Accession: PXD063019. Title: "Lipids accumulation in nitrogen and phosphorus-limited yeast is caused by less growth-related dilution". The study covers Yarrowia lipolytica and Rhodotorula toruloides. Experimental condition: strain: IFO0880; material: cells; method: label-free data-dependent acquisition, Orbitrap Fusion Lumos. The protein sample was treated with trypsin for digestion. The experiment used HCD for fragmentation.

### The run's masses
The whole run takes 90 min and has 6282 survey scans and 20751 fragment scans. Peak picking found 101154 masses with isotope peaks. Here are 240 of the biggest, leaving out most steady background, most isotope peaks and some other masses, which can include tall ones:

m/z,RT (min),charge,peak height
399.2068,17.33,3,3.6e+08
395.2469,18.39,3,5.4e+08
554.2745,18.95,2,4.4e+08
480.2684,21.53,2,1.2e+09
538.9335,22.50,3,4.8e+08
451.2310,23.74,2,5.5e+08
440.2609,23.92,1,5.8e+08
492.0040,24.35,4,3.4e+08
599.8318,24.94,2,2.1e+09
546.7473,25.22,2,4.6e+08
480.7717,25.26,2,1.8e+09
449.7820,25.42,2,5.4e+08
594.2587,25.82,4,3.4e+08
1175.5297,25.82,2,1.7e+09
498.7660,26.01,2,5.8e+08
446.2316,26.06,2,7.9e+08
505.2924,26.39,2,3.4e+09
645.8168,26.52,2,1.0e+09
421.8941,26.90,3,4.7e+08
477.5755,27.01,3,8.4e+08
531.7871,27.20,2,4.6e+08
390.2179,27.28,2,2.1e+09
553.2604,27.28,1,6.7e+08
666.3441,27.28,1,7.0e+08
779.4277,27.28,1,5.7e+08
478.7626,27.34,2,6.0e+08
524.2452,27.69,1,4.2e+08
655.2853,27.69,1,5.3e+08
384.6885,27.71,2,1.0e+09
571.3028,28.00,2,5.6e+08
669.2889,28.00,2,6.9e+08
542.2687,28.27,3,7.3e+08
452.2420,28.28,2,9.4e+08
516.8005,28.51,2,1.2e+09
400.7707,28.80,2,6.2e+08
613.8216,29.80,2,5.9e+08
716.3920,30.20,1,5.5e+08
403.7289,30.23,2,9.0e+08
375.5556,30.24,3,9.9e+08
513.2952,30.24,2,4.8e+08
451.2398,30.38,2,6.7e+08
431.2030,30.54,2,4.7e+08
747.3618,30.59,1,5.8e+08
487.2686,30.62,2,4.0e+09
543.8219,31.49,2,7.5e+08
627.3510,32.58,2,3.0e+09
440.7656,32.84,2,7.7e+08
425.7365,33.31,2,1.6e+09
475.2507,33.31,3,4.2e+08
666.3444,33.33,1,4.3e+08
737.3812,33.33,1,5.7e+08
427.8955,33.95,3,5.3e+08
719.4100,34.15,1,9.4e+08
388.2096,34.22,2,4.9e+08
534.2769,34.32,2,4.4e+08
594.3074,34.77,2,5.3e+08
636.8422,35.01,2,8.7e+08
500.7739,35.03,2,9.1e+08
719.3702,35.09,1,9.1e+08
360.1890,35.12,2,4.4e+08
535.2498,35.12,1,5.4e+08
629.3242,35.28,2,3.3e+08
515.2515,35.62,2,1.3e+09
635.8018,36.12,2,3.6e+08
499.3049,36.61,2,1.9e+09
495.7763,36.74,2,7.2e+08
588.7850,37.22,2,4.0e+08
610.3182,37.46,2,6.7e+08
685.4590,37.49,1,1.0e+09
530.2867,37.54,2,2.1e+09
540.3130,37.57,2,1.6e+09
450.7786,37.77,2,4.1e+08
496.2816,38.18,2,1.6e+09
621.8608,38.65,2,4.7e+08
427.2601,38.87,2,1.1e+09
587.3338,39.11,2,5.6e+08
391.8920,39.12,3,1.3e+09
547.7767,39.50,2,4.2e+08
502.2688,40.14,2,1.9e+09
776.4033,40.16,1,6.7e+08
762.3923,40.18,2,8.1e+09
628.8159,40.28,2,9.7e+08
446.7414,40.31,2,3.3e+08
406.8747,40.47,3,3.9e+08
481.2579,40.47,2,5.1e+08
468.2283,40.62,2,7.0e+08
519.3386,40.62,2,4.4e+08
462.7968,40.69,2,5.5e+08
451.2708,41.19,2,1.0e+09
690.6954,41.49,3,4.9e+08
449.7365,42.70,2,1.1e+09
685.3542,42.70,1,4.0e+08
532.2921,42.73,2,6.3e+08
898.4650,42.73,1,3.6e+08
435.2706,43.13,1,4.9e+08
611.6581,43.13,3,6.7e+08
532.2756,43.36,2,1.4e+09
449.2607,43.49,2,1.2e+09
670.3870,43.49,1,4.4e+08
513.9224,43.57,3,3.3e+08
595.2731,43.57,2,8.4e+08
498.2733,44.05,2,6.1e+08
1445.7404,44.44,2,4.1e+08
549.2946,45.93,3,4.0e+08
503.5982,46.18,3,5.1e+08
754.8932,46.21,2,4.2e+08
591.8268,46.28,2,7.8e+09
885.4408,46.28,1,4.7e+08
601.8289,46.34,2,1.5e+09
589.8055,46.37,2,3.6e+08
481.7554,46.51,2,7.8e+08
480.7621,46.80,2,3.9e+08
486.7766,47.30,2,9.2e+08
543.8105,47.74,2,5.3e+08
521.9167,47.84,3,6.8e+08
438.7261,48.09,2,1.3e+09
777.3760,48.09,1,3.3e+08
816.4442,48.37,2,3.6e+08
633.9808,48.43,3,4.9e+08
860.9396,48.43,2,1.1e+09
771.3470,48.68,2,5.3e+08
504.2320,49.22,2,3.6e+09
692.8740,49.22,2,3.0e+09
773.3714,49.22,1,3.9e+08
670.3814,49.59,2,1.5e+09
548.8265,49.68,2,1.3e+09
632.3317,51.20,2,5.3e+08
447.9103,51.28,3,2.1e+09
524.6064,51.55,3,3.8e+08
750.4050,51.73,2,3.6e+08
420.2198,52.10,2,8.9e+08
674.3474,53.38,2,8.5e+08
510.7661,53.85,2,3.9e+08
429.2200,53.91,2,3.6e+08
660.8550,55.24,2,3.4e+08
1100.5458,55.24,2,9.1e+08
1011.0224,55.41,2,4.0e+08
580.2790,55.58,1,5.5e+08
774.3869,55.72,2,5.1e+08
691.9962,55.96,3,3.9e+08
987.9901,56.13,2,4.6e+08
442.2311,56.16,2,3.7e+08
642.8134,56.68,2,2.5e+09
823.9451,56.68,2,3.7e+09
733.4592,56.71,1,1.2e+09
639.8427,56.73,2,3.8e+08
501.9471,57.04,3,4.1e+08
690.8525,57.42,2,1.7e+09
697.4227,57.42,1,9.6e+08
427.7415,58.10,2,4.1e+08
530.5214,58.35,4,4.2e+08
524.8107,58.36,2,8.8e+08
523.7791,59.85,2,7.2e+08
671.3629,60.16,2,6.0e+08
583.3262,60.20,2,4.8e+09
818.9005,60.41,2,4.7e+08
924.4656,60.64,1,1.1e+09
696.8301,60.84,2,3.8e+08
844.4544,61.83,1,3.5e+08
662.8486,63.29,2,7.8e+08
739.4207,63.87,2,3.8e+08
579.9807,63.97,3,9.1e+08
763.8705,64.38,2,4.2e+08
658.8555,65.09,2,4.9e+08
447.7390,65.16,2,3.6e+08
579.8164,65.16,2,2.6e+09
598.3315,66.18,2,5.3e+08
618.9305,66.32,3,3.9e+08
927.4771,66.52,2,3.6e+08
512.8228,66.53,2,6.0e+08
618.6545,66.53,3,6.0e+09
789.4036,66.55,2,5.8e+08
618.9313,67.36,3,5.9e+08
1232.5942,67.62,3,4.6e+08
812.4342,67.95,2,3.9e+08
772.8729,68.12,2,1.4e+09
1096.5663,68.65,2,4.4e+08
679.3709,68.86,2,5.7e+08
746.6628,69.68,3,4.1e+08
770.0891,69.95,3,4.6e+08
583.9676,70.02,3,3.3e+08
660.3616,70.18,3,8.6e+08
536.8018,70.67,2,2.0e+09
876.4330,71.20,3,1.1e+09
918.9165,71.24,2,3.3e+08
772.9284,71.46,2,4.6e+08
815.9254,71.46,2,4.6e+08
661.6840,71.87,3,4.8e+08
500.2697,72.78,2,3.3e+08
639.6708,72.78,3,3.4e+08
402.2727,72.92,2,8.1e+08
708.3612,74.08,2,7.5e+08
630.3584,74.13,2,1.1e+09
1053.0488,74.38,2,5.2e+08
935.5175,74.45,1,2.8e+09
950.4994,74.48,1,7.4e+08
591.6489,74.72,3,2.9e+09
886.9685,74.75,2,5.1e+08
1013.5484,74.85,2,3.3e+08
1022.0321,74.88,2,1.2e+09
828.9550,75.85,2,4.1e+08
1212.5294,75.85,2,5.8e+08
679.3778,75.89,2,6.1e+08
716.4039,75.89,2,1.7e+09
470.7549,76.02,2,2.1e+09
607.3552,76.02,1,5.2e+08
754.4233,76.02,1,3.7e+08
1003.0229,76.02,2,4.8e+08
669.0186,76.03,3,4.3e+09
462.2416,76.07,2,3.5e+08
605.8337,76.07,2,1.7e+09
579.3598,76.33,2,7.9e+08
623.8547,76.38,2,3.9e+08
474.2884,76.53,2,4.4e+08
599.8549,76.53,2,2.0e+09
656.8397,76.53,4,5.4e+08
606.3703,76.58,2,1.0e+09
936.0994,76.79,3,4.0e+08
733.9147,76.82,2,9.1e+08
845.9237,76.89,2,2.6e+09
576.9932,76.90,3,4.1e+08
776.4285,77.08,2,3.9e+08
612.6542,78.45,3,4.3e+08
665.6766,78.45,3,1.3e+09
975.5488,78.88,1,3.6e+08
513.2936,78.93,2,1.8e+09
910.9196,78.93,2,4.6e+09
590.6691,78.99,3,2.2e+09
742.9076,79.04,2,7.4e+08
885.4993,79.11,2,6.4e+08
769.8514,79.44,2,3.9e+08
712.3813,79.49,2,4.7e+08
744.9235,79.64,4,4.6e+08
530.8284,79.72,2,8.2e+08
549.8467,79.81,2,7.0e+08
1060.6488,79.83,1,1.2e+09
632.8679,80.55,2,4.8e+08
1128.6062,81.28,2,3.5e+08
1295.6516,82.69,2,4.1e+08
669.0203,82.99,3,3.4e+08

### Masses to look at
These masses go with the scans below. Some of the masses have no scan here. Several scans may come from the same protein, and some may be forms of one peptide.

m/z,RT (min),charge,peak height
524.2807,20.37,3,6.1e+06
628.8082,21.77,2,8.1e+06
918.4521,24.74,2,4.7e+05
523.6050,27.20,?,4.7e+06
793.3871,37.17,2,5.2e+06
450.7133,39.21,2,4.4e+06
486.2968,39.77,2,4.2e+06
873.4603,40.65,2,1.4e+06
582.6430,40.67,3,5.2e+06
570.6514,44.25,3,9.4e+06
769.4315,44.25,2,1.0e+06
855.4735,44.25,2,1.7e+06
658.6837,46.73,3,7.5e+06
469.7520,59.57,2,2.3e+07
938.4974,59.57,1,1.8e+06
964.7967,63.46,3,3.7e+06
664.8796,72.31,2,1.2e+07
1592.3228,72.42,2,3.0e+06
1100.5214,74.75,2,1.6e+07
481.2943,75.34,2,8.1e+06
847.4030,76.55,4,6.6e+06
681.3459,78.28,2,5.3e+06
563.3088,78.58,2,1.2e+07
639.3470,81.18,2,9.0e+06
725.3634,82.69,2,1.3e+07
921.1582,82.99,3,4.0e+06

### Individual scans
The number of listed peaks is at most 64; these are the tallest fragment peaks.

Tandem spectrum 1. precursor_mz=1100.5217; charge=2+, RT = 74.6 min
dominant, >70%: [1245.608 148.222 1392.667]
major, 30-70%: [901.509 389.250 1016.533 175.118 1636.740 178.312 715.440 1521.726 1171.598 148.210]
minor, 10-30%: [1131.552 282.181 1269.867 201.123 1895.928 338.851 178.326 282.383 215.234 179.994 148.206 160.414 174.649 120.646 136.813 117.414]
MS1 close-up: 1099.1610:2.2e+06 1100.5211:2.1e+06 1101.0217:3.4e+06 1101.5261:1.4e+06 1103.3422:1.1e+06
Top candidate: LSVTYDEFNDDGENLVTIR
Match confidence: 99%
Source protein: 5'-3' exoribonuclease 1 (AAT19DRAFT_8917, A0A2T0AIM4)
Fragment assignments:
m/z 1245.61: y11+
m/z 1392.67: y12+
m/z 901.51: y8+
m/z 389.25: y3+
m/z 1016.53: y9+
m/z 175.12: y1+
m/z 1636.74: y14+
m/z 715.44: y6+
m/z 1521.73: y13+
m/z 1131.55: y10+
m/z 282.18: b3-H2O+
m/z 201.12: b2+

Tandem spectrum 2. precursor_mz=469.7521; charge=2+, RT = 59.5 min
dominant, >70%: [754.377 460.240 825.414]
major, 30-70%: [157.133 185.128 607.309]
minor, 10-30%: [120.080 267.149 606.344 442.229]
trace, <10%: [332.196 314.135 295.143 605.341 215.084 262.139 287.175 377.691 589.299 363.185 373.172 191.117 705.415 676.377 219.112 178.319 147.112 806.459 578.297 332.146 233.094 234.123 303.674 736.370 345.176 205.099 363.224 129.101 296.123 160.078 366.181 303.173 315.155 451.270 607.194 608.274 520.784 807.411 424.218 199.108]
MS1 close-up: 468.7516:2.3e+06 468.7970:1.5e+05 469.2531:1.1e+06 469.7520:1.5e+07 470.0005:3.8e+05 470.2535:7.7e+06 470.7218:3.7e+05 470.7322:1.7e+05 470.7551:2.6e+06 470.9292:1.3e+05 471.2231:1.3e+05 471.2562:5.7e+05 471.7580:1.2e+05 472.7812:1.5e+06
Top candidate: IAFFPTDK
Match confidence: 99%
Source protein: 5'-3' exoribonuclease 1 (AAT19DRAFT_8917, A0A2T0AIM4)
Fragment assignments:
m/z 754.38: y6+
m/z 460.24: y4+
m/z 825.41: y7+
m/z 157.13: a2+
m/z 185.13: b2+
m/z 607.31: y5+
m/z 120.08: imm. F
m/z 267.15: int FF-CO
m/z 442.23: y4-H2O+
m/z 332.20: b3+
m/z 314.14: int PTD
m/z 295.14: int FF
m/z 262.14: y2+
m/z 377.69: y6++
m/z 589.30: y5-H2O+
m/z 363.19: y3+
m/z 191.12: int AF-CO
m/z 219.11: int AF
m/z 147.11: y1+
m/z 736.37: y6-H2O+
m/z 345.18: y3-H2O+
m/z 129.10: y1-H2O+
m/z 296.12: int PTD-H2O
m/z 366.18: int AFF
m/z 807.41: y7-H2O+
m/z 199.11: int PT

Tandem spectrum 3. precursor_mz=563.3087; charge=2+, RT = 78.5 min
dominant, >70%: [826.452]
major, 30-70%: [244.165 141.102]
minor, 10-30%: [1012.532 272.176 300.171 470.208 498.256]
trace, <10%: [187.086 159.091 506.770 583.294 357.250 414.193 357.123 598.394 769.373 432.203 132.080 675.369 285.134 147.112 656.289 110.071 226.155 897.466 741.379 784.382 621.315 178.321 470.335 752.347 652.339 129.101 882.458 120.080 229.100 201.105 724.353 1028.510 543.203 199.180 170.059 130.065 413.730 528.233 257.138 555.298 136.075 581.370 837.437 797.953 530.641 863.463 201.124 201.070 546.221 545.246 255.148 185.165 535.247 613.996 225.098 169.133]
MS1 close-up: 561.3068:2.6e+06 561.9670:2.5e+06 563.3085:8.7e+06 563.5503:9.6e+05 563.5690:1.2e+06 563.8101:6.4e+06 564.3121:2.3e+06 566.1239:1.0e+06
Top candidate: LWC(+125.05)QLLPK
Match confidence: 99%
Source protein: BY PROTMAP: gi|472581377|gb|EMS19116.1| condensin complex subunit 3 [Rhodosporidium toruloides NP11] gi|647395435|emb|CDR36846.1| RHTO0S02e07602g1_1 [Rhodosporidium toruloides] (FGENESH: predicted gene_8.255, A0A0K3CFN8)
Fragment assignments:
m/z 826.45: y6+
m/z 244.17: y2+
m/z 1012.53: y7+
m/z 272.18: a2+
m/z 300.17: b2+
m/z 470.21: int C(+125.05)QL
m/z 498.26: y7-NH3++
m/z 159.09: imm. W
m/z 506.77: y7++
m/z 583.29: int C(+125.05)QLL
m/z 357.25: y3+
m/z 357.12: int C(+125.05)Q
m/z 598.39: y5+
m/z 769.37: b5+
m/z 147.11: y1+
m/z 656.29: b4+
m/z 226.16: y2-H2O+
m/z 741.38: a5+
m/z 470.34: y4+
m/z 752.35: b5-NH3+
m/z 129.10: y1-H2O+
m/z 882.46: b6+
m/z 543.20: int WC(+125.05)Q
m/z 413.73: y6++
m/z 528.23: b3+
m/z 581.37: y5-NH3+

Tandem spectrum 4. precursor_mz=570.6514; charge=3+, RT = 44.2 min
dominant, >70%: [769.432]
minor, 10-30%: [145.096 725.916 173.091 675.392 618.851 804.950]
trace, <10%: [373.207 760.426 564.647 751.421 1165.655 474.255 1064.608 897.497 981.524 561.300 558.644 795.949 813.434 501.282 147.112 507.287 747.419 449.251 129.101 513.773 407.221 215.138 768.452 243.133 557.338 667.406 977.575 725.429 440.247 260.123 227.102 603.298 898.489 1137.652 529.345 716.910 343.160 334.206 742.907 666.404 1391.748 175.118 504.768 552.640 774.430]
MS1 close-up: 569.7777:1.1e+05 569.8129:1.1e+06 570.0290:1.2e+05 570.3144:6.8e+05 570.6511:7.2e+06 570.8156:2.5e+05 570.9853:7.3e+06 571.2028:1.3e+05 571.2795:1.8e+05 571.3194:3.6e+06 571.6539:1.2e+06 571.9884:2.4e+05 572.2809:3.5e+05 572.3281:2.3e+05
Top candidate: TASTLVRPAPLETPEK
Match confidence: 99%
Source protein: BY PROTMAP: gi|342321239|gb|EGU13173.1| Proteophosphoglycan ppg4 [Rhodotorula glutinis ATCC 204091] (FGENESH: predicted gene_9.483, A0A0K3CQ34)
Fragment assignments:
m/z 769.43: y14++
m/z 145.10: a2+
m/z 725.92: y13++
m/z 173.09: b2+
m/z 675.39: y12++
m/z 618.85: b12++
m/z 804.95: y15++
m/z 373.21: y3+
m/z 760.43: y14-H2O++
m/z 564.65: precursor-H2O+++
m/z 474.26: b5+
m/z 981.52: y9+
m/z 795.95: y15-H2O++
m/z 813.43: y7+
m/z 147.11: y1+
m/z 129.10: y1-H2O+
m/z 407.22: y7++
m/z 215.14: int TL
m/z 243.13: int LE
m/z 260.12: b3+
m/z 227.10: int PE
m/z 603.30: y5+
m/z 716.91: y13-H2O++
m/z 343.16: b4-H2O+

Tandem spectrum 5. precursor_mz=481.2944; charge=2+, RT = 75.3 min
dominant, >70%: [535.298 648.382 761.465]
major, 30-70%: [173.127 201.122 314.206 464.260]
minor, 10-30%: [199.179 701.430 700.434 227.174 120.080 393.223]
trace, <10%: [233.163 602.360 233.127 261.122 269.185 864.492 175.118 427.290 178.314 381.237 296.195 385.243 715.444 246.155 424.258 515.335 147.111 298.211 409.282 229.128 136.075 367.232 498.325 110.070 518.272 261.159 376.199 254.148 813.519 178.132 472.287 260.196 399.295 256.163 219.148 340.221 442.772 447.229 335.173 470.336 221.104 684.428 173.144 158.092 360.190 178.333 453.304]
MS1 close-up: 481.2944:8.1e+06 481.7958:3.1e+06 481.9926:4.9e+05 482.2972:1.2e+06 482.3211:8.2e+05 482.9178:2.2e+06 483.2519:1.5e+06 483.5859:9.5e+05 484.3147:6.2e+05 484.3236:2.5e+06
Top candidate: SLLLAAFAR
Match confidence: 99%
Source protein: Sec7 guanine nucleotide exchange factor (AAT19DRAFT_10321, A0A2T0A0G0)
Fragment assignments:
m/z 535.30: y5+
m/z 648.38: y6+
m/z 761.47: y7+
m/z 173.13: a2+
m/z 201.12: b2+
m/z 314.21: b3+
m/z 464.26: y4+
m/z 199.18: int LL-CO
m/z 227.17: int LL
m/z 120.08: imm. F
m/z 393.22: y3+
m/z 175.12: y1+
m/z 427.29: b4+
m/z 381.24: y7++
m/z 296.20: b3-H2O+
m/z 246.16: y2+
m/z 298.21: int LLA
m/z 409.28: b4-H2O+
m/z 229.13: y2-NH3+
m/z 498.33: b5+
m/z 518.27: y5-NH3+
m/z 376.20: y3-NH3+
m/z 472.29: precursor-H2O++
m/z 399.30: a4+
m/z 256.16: int LAA
m/z 447.23: y4-NH3+
m/z 158.09: y1-NH3+

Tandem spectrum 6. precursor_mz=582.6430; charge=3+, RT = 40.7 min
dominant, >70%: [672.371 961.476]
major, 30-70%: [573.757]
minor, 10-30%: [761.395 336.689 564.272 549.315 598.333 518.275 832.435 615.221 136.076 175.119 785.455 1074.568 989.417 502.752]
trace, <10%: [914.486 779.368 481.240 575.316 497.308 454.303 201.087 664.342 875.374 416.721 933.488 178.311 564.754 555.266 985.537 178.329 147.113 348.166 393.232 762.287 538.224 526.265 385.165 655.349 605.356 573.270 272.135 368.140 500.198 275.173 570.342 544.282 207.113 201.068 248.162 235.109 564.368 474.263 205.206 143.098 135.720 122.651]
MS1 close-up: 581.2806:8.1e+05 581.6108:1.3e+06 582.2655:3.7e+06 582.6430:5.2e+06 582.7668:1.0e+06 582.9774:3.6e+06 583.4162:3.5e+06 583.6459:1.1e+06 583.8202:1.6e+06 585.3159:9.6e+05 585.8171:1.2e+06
Top candidate: SRPVSAYAELPTQAQK
Match confidence: 99%
Source protein: BY PROTMAP: gi|342321239|gb|EGU13173.1| Proteophosphoglycan ppg4 [Rhodotorula glutinis ATCC 204091] (FGENESH: predicted gene_9.483, A0A0K3CQ34)
Fragment assignments:
m/z 672.37: y6+
m/z 961.48: b9+
m/z 761.40: b7+
m/z 336.69: y6++
m/z 598.33: b6+
m/z 832.44: b8+
m/z 136.08: imm. Y
m/z 785.46: y7+
m/z 1074.57: b10+
m/z 481.24: b9++
m/z 575.32: y5+
m/z 201.09: int AE
m/z 416.72: b8++
m/z 933.49: a9+
m/z 985.54: y9+
m/z 147.11: y1+
m/z 393.23: y7++
m/z 526.27: int PTQAQ
m/z 655.35: y6-NH3+
m/z 275.17: y2+
m/z 570.34: a6+
m/z 207.11: int AY-CO
m/z 235.11: int AY

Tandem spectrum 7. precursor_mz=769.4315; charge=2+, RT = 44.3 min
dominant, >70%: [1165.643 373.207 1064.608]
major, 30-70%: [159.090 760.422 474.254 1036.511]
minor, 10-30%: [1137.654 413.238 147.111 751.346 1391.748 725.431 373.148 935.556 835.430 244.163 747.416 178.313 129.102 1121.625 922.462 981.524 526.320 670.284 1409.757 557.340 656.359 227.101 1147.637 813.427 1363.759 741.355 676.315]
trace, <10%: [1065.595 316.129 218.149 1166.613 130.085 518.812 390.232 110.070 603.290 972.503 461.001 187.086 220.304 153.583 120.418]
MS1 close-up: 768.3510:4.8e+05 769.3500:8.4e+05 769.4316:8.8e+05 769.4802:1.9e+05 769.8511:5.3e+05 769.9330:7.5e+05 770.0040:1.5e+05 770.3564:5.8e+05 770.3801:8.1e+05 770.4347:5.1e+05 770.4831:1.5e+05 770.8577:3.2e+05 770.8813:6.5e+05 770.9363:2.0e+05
Compared with scan 4, the neutral mass is about 172.08 Da lighter. The two peak together, so the shorter may have broken off the longer in the ion source. Shared peaks include that scan's y1+, y3+, y5+, y7+ and y9+.
Top candidate: STLVRPAPLETPEK
Match confidence: 90%
Source protein: BY PROTMAP: gi|342321239|gb|EGU13173.1| Proteophosphoglycan ppg4 [Rhodotorula glutinis ATCC 204091] (FGENESH: predicted gene_9.483, A0A0K3CQ34)
Fragment assignments:
m/z 1165.64: b11+
m/z 373.21: y3+
m/z 1064.61: b10+
m/z 760.42: precursor-H2O++
m/z 474.25: y4+
m/z 1137.65: a11+
m/z 147.11: y1+
m/z 1391.75: b13+
m/z 725.43: b7+
m/z 935.56: b9+
m/z 129.10: y1-H2O+
m/z 981.52: y9+
m/z 557.34: b5+
m/z 227.10: int PE
m/z 1147.64: b11-H2O+
m/z 813.43: y7+
m/z 1363.76: a13+
m/z 130.09: y1-NH3+
m/z 603.29: y5+

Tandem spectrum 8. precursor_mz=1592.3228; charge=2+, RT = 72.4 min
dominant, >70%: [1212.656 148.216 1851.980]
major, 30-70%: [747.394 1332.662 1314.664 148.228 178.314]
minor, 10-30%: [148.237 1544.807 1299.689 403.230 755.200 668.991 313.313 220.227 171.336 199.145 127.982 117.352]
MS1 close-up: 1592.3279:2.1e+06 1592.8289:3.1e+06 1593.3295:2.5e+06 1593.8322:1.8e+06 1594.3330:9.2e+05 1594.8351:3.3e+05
Top candidate: ASTTSLTSTIGGPASPPLSASSPPASISSGLAGGAK
Match confidence: 60%
Source protein: BY PROTMAP: gi|647398622|emb|CDR42689.1| RHTO0S07e03004g1_1 [Rhodosporidium toruloides] (FGENESH: predicted gene_7.68, A0A0K3CGW3), if the peptide is right
Fragment assignments:
m/z 1212.66: y14+
m/z 1851.98: y21+
m/z 747.39: y9+
m/z 1332.66: b15+
m/z 1314.66: b15-H2O+
m/z 1299.69: y15+
m/z 403.23: y5+

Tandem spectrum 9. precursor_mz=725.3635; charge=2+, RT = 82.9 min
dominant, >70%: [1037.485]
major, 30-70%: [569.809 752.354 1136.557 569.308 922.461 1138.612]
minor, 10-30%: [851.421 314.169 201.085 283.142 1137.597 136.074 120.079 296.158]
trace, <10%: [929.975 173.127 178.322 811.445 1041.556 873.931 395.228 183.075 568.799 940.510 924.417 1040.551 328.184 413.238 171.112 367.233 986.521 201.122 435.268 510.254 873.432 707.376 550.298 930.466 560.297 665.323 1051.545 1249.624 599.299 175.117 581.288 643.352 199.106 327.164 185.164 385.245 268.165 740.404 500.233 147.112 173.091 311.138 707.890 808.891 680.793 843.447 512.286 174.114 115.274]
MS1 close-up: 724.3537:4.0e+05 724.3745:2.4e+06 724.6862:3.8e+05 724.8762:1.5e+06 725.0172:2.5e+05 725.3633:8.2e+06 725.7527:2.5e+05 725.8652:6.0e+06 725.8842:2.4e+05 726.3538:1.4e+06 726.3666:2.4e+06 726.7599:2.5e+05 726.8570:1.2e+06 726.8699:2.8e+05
Top candidate: EALVDAVSDDLFR
Match confidence: 99%
Source protein: 5'-3' exoribonuclease 1 (AAT19DRAFT_8917, A0A2T0AIM4)
Fragment assignments:
m/z 1037.49: y9+
m/z 752.35: y6+
m/z 1136.56: y10+
m/z 922.46: y8+
m/z 851.42: y7+
m/z 314.17: b3+
m/z 201.09: b2+
m/z 120.08: imm. F
m/z 296.16: b3-H2O+
m/z 395.23: b4-H2O+
m/z 183.08: b2-H2O+
m/z 328.18: int LVD
m/z 413.24: b4+
m/z 171.11: int AV
m/z 435.27: y3+
m/z 510.25: b5-H2O+
m/z 550.30: y4+
m/z 665.32: y5+
m/z 1249.62: y11+
m/z 599.30: b6+
m/z 175.12: y1+
m/z 581.29: b6-H2O+
m/z 385.25: a4+
m/z 173.09: a2+

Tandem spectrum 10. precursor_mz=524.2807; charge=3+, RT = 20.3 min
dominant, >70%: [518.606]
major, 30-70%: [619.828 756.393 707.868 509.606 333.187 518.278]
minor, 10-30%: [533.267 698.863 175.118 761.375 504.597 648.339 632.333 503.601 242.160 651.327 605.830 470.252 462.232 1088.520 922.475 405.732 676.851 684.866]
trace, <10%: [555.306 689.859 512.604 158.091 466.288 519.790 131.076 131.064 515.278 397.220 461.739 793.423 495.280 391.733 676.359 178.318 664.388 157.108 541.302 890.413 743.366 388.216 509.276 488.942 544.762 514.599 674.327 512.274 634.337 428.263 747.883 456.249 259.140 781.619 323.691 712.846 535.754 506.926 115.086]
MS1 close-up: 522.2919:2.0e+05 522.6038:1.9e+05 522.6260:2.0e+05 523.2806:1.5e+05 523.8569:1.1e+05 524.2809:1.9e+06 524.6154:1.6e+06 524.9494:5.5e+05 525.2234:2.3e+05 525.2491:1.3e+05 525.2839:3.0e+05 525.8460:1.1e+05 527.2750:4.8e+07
Top candidate: RIGRPTEEVAEGTR
Match confidence: 99%
Source protein: Sec7 guanine nucleotide exchange factor (AAT19DRAFT_10321, A0A2T0A0G0)
Fragment assignments:
m/z 518.61: precursor-NH3+++
m/z 619.83: b11++
m/z 707.87: y13++
m/z 333.19: y3+
m/z 518.28: precursor-H2O+++
m/z 533.27: y5+
m/z 698.86: b13++
m/z 175.12: y1+
m/z 761.38: y7+
m/z 648.34: b12++
m/z 632.33: y6+
m/z 242.16: b4++
m/z 651.33: y12++
m/z 470.25: b8++
m/z 462.23: y4+
m/z 1088.52: y10+
m/z 922.48: b8-NH3+
m/z 405.73: b7++
m/z 555.31: b10++
m/z 689.86: b13-H2O++
m/z 158.09: y1-NH3+
m/z 466.29: b4-NH3+
m/z 519.79: b9++
m/z 397.22: b7-NH3++
m/z 461.74: b8-NH3++
m/z 793.42: b7-NH3+
m/z 664.39: b6-NH3+
m/z 157.11: y1-H2O+
m/z 890.41: y8+
m/z 743.37: y7-H2O+
m/z 544.76: y10++
m/z 259.14: y2-NH3+
m/z 535.75: y10-H2O++

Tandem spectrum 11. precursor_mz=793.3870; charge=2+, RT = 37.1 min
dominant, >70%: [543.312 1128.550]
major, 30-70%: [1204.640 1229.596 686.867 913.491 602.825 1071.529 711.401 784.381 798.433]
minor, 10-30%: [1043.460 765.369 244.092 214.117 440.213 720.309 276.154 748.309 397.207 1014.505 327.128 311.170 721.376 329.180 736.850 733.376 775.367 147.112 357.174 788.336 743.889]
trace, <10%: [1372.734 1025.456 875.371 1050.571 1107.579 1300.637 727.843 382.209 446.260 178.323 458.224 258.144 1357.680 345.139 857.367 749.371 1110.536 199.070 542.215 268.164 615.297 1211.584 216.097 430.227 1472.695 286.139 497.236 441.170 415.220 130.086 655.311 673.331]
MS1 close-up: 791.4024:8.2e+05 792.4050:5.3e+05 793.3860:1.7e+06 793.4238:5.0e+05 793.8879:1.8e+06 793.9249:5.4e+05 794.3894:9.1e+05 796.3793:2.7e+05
Top candidate: LN(+0.98)GATGGTDSPAPGLEK
Match confidence: 98%
Source protein: 5'-3' exoribonuclease 1 (AAT19DRAFT_8917, A0A2T0AIM4)
Fragment assignments:
m/z 543.31: y5+
m/z 1128.55: y12+
m/z 1229.60: y13+
m/z 1071.53: y11+
m/z 711.40: y7+
m/z 784.38: precursor-H2O++
m/z 798.43: y8+
m/z 1043.46: b12+
m/z 244.09: int N(+0.98)GA
m/z 440.21: b5-H2O+
m/z 276.15: y2+
m/z 397.21: int PGLE
m/z 1014.51: y10+
m/z 329.18: a4+
m/z 736.85: y16++
m/z 147.11: y1+
m/z 357.17: b4+
m/z 788.34: b9+
m/z 1025.46: b12-H2O+
m/z 875.37: b10+
m/z 1300.64: y14+
m/z 727.84: y16-H2O++
m/z 446.26: y4+
m/z 458.22: b5+
m/z 258.14: a3+
m/z 345.14: int N(+0.98)GAT
m/z 857.37: b10-H2O+
m/z 1110.54: y12-H2O+
m/z 268.16: int PGL
m/z 615.30: y13++
m/z 1211.58: y13-H2O+
m/z 216.10: int TGG
m/z 430.23: a5+
m/z 1472.70: y16+
m/z 286.14: b3+
m/z 497.24: b6-H2O+
m/z 130.09: y1-NH3+

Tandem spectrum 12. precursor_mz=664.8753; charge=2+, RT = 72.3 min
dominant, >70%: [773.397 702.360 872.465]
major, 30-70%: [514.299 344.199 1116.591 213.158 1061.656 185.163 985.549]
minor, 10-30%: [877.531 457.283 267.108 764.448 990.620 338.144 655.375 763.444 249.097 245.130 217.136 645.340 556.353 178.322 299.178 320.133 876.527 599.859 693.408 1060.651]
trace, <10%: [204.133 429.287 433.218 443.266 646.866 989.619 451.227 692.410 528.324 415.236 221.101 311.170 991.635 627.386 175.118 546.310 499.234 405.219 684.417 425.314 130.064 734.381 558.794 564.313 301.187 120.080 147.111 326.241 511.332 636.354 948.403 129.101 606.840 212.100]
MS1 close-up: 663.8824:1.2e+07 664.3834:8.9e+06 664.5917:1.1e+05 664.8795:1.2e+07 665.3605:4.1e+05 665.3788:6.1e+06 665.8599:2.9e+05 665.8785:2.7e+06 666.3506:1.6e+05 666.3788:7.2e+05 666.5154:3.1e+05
Top candidate: IVMLVAGMPNVGK
Match confidence: 99%
Source protein: CP-type G domain-containing protein (FGENESH: predicted gene_1.161, A0A0K3C784)
Fragment assignments:
m/z 773.40: y8+
m/z 702.36: y7+
m/z 872.47: y9+
m/z 514.30: y5+
m/z 344.20: b3+
m/z 1116.59: y11+
m/z 213.16: b2+
m/z 185.16: a2+
m/z 985.55: y10+
m/z 457.28: b4+
m/z 245.13: int ML
m/z 217.14: int ML-CO
m/z 645.34: y6+
m/z 556.35: b5+
m/z 204.13: y2+
m/z 429.29: a4+
m/z 443.27: int VMLV
m/z 415.24: int MLVA
m/z 311.17: int PNV
m/z 627.39: b6+
m/z 684.42: b7+
m/z 558.79: y11++
m/z 147.11: y1+
m/z 129.10: y1-H2O+

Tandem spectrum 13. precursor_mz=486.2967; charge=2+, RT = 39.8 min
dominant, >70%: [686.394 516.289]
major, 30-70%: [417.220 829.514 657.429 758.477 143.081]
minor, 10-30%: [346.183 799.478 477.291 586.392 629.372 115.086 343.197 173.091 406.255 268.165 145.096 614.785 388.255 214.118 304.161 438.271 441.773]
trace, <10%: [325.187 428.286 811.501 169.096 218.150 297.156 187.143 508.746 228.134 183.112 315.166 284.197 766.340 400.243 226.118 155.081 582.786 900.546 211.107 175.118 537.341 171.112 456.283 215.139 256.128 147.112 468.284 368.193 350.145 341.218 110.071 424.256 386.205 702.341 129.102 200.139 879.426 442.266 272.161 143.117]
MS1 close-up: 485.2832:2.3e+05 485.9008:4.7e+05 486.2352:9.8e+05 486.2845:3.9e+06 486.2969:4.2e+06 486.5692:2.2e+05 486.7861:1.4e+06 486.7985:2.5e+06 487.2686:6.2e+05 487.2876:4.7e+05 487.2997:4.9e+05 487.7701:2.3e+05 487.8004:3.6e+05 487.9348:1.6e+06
Top candidate: AAATAVVGIAK
Match confidence: 99%
Source protein: BY PROTMAP: gi|472581377|gb|EMS19116.1| condensin complex subunit 3 [Rhodosporidium toruloides NP11] gi|647395435|emb|CDR36846.1| RHTO0S02e07602g1_1 [Rhodosporidium toruloides] (FGENESH: predicted gene_8.255, A0A0K3CFN8)
Fragment assignments:
m/z 829.51: y9+
m/z 657.43: y7+
m/z 758.48: y8+
m/z 143.08: b2+
m/z 477.29: precursor-H2O++
m/z 586.39: y6+
m/z 115.09: a2+
m/z 406.26: y9-H2O++
m/z 388.26: y4+
m/z 214.12: b3+
m/z 441.77: y10-H2O++
m/z 811.50: y9-H2O+
m/z 218.15: y2+
m/z 297.16: b4-H2O+
m/z 315.17: b4+
m/z 900.55: y10+
m/z 147.11: y1+
m/z 368.19: b5-H2O+
m/z 341.22: int VGIA
m/z 386.21: b5+
m/z 129.10: y1-H2O+
m/z 200.14: y2-H2O+
m/z 442.27: y10-NH3++
m/z 272.16: int TAV
Looks chimeric with: ATIGIVAGGGR/2 at m/z 486.28, with b2+ 173.09, y1+ 175.12, b4+ 343.20, y4+ 346.18, y5+ 417.22, b5+ 456.28, y6+ 516.29, y7+ 629.37, y8+ 686.39, y9+ 799.48

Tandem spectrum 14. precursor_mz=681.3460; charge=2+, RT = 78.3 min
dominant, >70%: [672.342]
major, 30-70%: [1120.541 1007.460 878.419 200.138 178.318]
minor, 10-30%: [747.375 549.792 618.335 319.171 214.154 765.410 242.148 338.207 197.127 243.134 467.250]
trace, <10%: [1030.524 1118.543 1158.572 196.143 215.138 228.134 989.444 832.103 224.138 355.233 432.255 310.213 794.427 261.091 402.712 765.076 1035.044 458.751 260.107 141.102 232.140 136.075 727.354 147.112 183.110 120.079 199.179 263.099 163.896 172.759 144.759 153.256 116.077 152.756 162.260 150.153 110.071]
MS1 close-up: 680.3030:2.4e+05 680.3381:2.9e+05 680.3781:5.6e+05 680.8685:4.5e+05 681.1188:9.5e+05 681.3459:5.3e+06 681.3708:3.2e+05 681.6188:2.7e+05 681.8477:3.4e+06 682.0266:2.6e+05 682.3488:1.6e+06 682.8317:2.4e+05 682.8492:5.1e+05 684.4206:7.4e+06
Top candidate: QLIEMEWLSGR
Match confidence: 99%
Source protein: Uncharacterized protein (FGENESH: predicted gene_14.134, A0A0K3CP07)
Fragment assignments:
m/z 672.34: precursor-H2O++
m/z 1120.54: y9+
m/z 1007.46: y8+
m/z 878.42: y7+
m/z 747.38: y6+
m/z 618.34: y5+
m/z 319.17: y3+
m/z 214.15: a2+
m/z 242.15: b2+
m/z 338.21: b3-NH3+
m/z 243.13: int IE
m/z 467.25: b4-NH3+
m/z 215.14: int IE-CO
m/z 989.44: y8-H2O+
m/z 224.14: b2-H2O+
m/z 355.23: b3+
m/z 432.26: y4+
m/z 261.09: int EM
m/z 232.14: y2+

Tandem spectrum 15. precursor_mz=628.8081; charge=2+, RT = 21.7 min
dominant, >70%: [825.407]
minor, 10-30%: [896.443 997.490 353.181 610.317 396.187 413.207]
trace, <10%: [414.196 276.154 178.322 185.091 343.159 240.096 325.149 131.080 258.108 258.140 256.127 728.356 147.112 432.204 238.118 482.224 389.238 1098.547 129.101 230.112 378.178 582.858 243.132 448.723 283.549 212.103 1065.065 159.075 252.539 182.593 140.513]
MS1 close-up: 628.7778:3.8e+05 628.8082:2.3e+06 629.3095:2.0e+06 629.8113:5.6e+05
Top candidate: SATTAPSTTTYR
Match confidence: 90%
Source protein: BY PROTMAP: gi|342321239|gb|EGU13173.1| Proteophosphoglycan ppg4 [Rhodotorula glutinis ATCC 204091] (FGENESH: predicted gene_9.483, A0A0K3CQ34)
Fragment assignments:
m/z 825.41: y7+
m/z 896.44: y8+
m/z 997.49: y9+
m/z 413.21: y7++
m/z 414.20: b5-H2O+
m/z 185.09: int PS
m/z 343.16: b4-H2O+
m/z 131.08: a2+
m/z 256.13: int APS
m/z 728.36: y6+
m/z 432.20: b5+
m/z 238.12: int APS-H2O
m/z 1098.55: y10+
m/z 448.72: y8++
m/z 159.08: b2+

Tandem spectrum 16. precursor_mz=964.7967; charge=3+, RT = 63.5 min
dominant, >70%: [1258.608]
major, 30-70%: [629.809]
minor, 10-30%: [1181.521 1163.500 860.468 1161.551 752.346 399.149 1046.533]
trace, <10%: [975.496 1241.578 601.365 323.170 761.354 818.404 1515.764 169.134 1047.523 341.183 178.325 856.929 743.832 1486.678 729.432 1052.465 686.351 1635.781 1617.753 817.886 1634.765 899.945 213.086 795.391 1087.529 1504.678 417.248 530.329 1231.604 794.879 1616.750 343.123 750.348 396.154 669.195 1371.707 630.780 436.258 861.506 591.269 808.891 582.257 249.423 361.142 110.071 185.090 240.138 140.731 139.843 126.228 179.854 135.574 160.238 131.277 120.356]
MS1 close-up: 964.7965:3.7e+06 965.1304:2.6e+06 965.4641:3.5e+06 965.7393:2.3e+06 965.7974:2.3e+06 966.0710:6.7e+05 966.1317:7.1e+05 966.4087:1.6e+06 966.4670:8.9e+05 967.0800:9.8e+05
Top candidate: ESGSANGQLHAEPVGSLPDADMQALNGVK
Match confidence: 99%
Source protein: Histone-lysine N-methyltransferase, H3 lysine-36 specific (AAT19DRAFT_10568, A0A2S9ZZ29)
Fragment assignments:
m/z 1258.61: y12+
m/z 629.81: y12++
m/z 1181.52: b12+
m/z 1163.50: b12-H2O+
m/z 860.47: y8+
m/z 1161.55: y11+
m/z 752.35: b16-H2O++
m/z 399.15: int PDAD
m/z 1046.53: y10+
m/z 975.50: y9+
m/z 1241.58: y12-NH3+
m/z 601.37: y6+
m/z 761.35: b16++
m/z 1515.76: y15+
m/z 341.18: int PVGS
m/z 729.43: y7+
m/z 1052.47: b11+
m/z 686.35: y13++
m/z 1635.78: b17+ 13C
m/z 1617.75: b17-NH3+
m/z 817.89: b17++
m/z 1634.77: b17+
m/z 213.09: int PD
m/z 1504.68: b16-NH3+
m/z 417.25: y4+
m/z 530.33: y5+
m/z 1616.75: b17-H2O+
m/z 343.12: b4-H2O+
m/z 1371.71: y13+
m/z 630.78: b13-H2O++
m/z 591.27: b12++
m/z 808.89: b17-H2O++
m/z 582.26: b12-H2O++
m/z 361.14: b4+
m/z 110.07: imm. H

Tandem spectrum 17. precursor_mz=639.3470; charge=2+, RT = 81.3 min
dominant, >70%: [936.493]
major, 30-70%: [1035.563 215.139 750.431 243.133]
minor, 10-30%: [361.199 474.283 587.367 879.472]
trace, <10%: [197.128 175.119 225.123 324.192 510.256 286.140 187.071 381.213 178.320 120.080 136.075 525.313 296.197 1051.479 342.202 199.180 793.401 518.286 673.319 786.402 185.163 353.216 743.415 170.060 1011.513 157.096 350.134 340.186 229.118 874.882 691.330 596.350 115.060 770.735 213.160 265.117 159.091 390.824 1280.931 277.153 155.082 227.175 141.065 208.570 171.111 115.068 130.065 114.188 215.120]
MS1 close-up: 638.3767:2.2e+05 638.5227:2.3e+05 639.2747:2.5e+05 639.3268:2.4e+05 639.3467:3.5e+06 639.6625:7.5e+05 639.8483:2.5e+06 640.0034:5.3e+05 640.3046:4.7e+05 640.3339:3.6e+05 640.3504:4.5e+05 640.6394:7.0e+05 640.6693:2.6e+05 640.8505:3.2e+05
Top candidate: ELVGEYLLWR
Match confidence: 99%
Source protein: CP-type G domain-containing protein (FGENESH: predicted gene_1.161, A0A0K3C784)
Fragment assignments:
m/z 936.49: y7+
m/z 1035.56: y8+
m/z 215.14: a2+
m/z 750.43: y5+
m/z 243.13: b2+
m/z 361.20: y2+
m/z 474.28: y3+
m/z 587.37: y4+
m/z 879.47: y6+
m/z 175.12: y1+
m/z 225.12: b2-H2O+
m/z 324.19: b3-H2O+
m/z 510.26: b5-H2O+
m/z 286.14: int VGE
m/z 187.07: int GE
m/z 381.21: b4-H2O+
m/z 136.08: imm. Y
m/z 342.20: b3+
m/z 199.18: int LL-CO
m/z 518.29: y8++
m/z 673.32: b6-H2O+
m/z 786.40: b7-H2O+
m/z 185.16: int LV-CO
m/z 157.10: int VG
m/z 350.13: int GEY
m/z 691.33: b6+
m/z 213.16: int LV
m/z 159.09: imm. W
m/z 277.15: int YL
m/z 227.18: int LL

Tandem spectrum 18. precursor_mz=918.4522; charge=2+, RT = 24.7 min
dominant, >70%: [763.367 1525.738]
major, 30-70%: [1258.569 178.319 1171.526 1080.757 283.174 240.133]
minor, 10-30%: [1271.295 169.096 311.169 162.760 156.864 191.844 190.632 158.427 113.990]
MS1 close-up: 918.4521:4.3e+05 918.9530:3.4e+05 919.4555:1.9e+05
Top candidate: APAAPAVSN(+0.98)GQPQSQQQR
Match confidence: 45%
Could also be: APAAPAVSNGQPQ(+0.98)SQQQR (10%); APAAPAVSNGQPQSQQ(+0.98)QR (10%); APAAPAVSNGQ(+0.98)PQSQQQR (5%)
The peaks do not settle the modification site.
Source protein: 5'-3' exoribonuclease 1 (AAT19DRAFT_8917, A0A2T0AIM4), if the peptide is right
Fragment assignments for the leading candidate:
m/z 763.37: y14++
m/z 1525.74: y14+
m/z 1258.57: y11+
m/z 283.17: a4+
m/z 240.13: b3+
m/z 169.10: b2+
m/z 311.17: b4+

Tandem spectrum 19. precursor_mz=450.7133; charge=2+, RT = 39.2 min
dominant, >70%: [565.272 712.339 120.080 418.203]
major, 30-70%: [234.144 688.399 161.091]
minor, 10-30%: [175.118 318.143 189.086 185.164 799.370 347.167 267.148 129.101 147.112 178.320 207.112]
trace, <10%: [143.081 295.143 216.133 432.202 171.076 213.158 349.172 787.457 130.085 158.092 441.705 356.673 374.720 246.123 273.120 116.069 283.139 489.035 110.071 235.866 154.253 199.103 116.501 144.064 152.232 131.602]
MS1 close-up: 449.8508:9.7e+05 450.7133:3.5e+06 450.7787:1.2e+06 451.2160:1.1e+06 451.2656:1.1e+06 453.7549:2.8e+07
Top candidate: TSFFAGDR
Match confidence: 99%
Source protein: Sec7 guanine nucleotide exchange factor (AAT19DRAFT_10321, A0A2T0A0G0)
Fragment assignments:
m/z 565.27: y5+
m/z 712.34: y6+
m/z 120.08: imm. F
m/z 418.20: y4+
m/z 161.09: a2+
m/z 175.12: y1+
m/z 318.14: b3-H2O+
m/z 189.09: b2+
m/z 799.37: y7+
m/z 347.17: y3+
m/z 267.15: int FF-CO
m/z 295.14: int FF
m/z 171.08: b2-H2O+
m/z 158.09: y1-NH3+
m/z 441.71: precursor-H2O++
m/z 356.67: y6++
m/z 273.12: y2-NH3+
m/z 283.14: y5++

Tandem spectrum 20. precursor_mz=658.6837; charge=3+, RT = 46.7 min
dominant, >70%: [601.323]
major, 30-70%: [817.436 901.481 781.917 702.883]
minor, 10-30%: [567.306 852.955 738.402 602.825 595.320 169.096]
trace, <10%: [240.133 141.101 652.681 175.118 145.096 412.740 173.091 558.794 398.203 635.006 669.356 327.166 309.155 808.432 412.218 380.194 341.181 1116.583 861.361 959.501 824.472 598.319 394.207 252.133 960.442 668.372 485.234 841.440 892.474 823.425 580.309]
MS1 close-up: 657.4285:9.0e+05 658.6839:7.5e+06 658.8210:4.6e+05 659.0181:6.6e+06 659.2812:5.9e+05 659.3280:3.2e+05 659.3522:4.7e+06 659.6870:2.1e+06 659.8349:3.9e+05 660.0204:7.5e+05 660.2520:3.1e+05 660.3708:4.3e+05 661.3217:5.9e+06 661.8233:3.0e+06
Top candidate: ATPAASASLAPPDRPAPLDR
Match confidence: 99%
Source protein: BY PROTMAP: gi|647398622|emb|CDR42689.1| RHTO0S07e03004g1_1 [Rhodosporidium toruloides] (FGENESH: predicted gene_7.68, A0A0K3CGW3)
Fragment assignments:
m/z 601.32: y18+++
m/z 817.44: y16++
m/z 901.48: y18++
m/z 781.92: y15++
m/z 702.88: y13++
m/z 567.31: y10++
m/z 852.96: y17++
m/z 738.40: y14++
m/z 602.83: y11++
m/z 169.10: int PA
m/z 240.13: int PAA
m/z 141.10: int PA-CO
m/z 652.68: precursor-H2O+++
m/z 175.12: y1+
m/z 145.10: a2+
m/z 412.74: y7++
m/z 173.09: b2+
m/z 558.79: y10-NH3++
m/z 398.20: int PAASA
m/z 635.01: y19+++
m/z 327.17: int PAAS
m/z 808.43: y16-H2O++
m/z 412.22: b5+
m/z 341.18: b4+
m/z 1116.58: y10-NH3+
m/z 824.47: y7+
m/z 394.21: b5-H2O+
m/z 252.13: b3-H2O+
m/z 668.37: y6+
m/z 485.23: int PAASAS
m/z 841.44: b10+
m/z 892.47: y18-H2O++
m/z 823.43: b10-H2O+

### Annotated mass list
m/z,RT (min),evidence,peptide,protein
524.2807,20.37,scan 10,RIGRPTEEVAEGTR,Sec7 guanine nucleotide exchange factor (A0A2T0A0G0)
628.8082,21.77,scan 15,SATTAPSTTTYR,BY PROTMAP: gi|342321239|gb|EGU13173.1| Proteophosphoglycan ppg4 [Rhodotorula glutinis ATCC 204091] (A0A0K3CQ34)
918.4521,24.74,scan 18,APAAPAVSN(+0.98)GQPQSQQQR (only a guess),"5'-3' exoribonuclease 1 (A0A2T0AIM4), if the peptide is right"
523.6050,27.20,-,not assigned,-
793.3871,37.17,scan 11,LN(+0.98)GATGGTDSPAPGLEK,5'-3' exoribonuclease 1 (A0A2T0AIM4)
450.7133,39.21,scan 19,TSFFAGDR,Sec7 guanine nucleotide exchange factor (A0A2T0A0G0)
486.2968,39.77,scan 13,AAATAVVGIAK,BY PROTMAP: gi|472581377|gb|EMS19116.1| condensin complex subunit 3 [Rhodosporidium toruloides NP11] gi|647395435|emb|CDR36846.1| RHTO0S02e07602g1_1 [Rhodosporidium toruloides] (A0A0K3CFN8)
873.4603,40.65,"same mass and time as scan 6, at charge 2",SRPVSAYAELPTQAQK,BY PROTMAP: gi|342321239|gb|EGU13173.1| Proteophosphoglycan ppg4 [Rhodotorula glutinis ATCC 204091] (A0A0K3CQ34)
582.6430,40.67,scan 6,SRPVSAYAELPTQAQK,BY PROTMAP: gi|342321239|gb|EGU13173.1| Proteophosphoglycan ppg4 [Rhodotorula glutinis ATCC 204091] (A0A0K3CQ34)
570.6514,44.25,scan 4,TASTLVRPAPLETPEK,BY PROTMAP: gi|342321239|gb|EGU13173.1| Proteophosphoglycan ppg4 [Rhodotorula glutinis ATCC 204091] (A0A0K3CQ34)
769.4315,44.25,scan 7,STLVRPAPLETPEK,BY PROTMAP: gi|342321239|gb|EGU13173.1| Proteophosphoglycan ppg4 [Rhodotorula glutinis ATCC 204091] (A0A0K3CQ34)
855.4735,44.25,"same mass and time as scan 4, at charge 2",TASTLVRPAPLETPEK,BY PROTMAP: gi|342321239|gb|EGU13173.1| Proteophosphoglycan ppg4 [Rhodotorula glutinis ATCC 204091] (A0A0K3CQ34)
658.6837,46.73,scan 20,ATPAASASLAPPDRPAPLDR,BY PROTMAP: gi|647398622|emb|CDR42689.1| RHTO0S07e03004g1_1 [Rhodosporidium toruloides] (A0A0K3CGW3)
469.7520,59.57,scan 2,IAFFPTDK,5'-3' exoribonuclease 1 (A0A2T0AIM4)
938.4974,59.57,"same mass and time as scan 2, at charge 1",IAFFPTDK,5'-3' exoribonuclease 1 (A0A2T0AIM4)
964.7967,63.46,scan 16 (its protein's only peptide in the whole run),ESGSANGQLHAEPVGSLPDADMQALNGVK,"Histone-lysine N-methyltransferase, H3 lysine-36 specific (A0A2S9ZZ29) (rests on one peptide)"
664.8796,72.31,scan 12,IVMLVAGMPNVGK,CP-type G domain-containing protein (A0A0K3C784)
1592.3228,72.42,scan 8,ASTTSLTSTIGGPASPPLSASSPPASISSGLAGGAK (uncertain),"BY PROTMAP: gi|647398622|emb|CDR42689.1| RHTO0S07e03004g1_1 [Rhodosporidium toruloides] (A0A0K3CGW3), if the peptide is right"
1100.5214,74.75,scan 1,LSVTYDEFNDDGENLVTIR,5'-3' exoribonuclease 1 (A0A2T0AIM4)
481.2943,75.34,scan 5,SLLLAAFAR,Sec7 guanine nucleotide exchange factor (A0A2T0A0G0)
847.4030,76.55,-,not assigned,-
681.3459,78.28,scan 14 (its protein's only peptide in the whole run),QLIEMEWLSGR,Uncharacterized protein (A0A0K3CP07) (rests on one peptide)
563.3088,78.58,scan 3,LWC(+125.05)QLLPK,BY PROTMAP: gi|472581377|gb|EMS19116.1| condensin complex subunit 3 [Rhodosporidium toruloides NP11] gi|647395435|emb|CDR36846.1| RHTO0S02e07602g1_1 [Rhodosporidium toruloides] (A0A0K3CFN8)
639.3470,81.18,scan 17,ELVGEYLLWR,CP-type G domain-containing protein (A0A0K3C784)
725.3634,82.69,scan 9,EALVDAVSDDLFR,5'-3' exoribonuclease 1 (A0A2T0AIM4)
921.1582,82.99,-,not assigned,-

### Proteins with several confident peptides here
- Scans 1, 2, 9 and 11: 4 peptides of 5'-3' exoribonuclease 1 (AAT19DRAFT_8917, A0A2T0AIM4). These scans cover residues 407-425, 487-503, 841-853 and 988-995 of its 1489 residues. Scan 18 may belong here too.
- Scans 3 and 13: 2 peptides of BY PROTMAP: gi|472581377|gb|EMS19116.1| condensin complex subunit 3 [Rhodosporidium toruloides NP11] gi|647395435|emb|CDR36846.1| RHTO0S02e07602g1_1 [Rhodosporidium toruloides] (FGENESH: predicted gene_8.255, A0A0K3CFN8). These scans cover residues 708-718 and 849-856 of its 959 residues.
- Scans 4, 6, 7 and 15: 4 peptides of BY PROTMAP: gi|342321239|gb|EGU13173.1| Proteophosphoglycan ppg4 [Rhodotorula glutinis ATCC 204091] (FGENESH: predicted gene_9.483, A0A0K3CQ34). These scans cover residues 546-561, 758-773 and 860-871 of its 993 residues.
- Scans 5, 10 and 19: 3 peptides of Sec7 guanine nucleotide exchange factor (AAT19DRAFT_10321, A0A2T0A0G0). These scans cover residues 781-789, 952-959 and 1385-1398 of its 2092 residues.
- Scans 12 and 17: 2 peptides of CP-type G domain-containing protein (FGENESH: predicted gene_1.161, A0A0K3C784). These scans cover residues 145-157 and 239-248 of its 547 residues.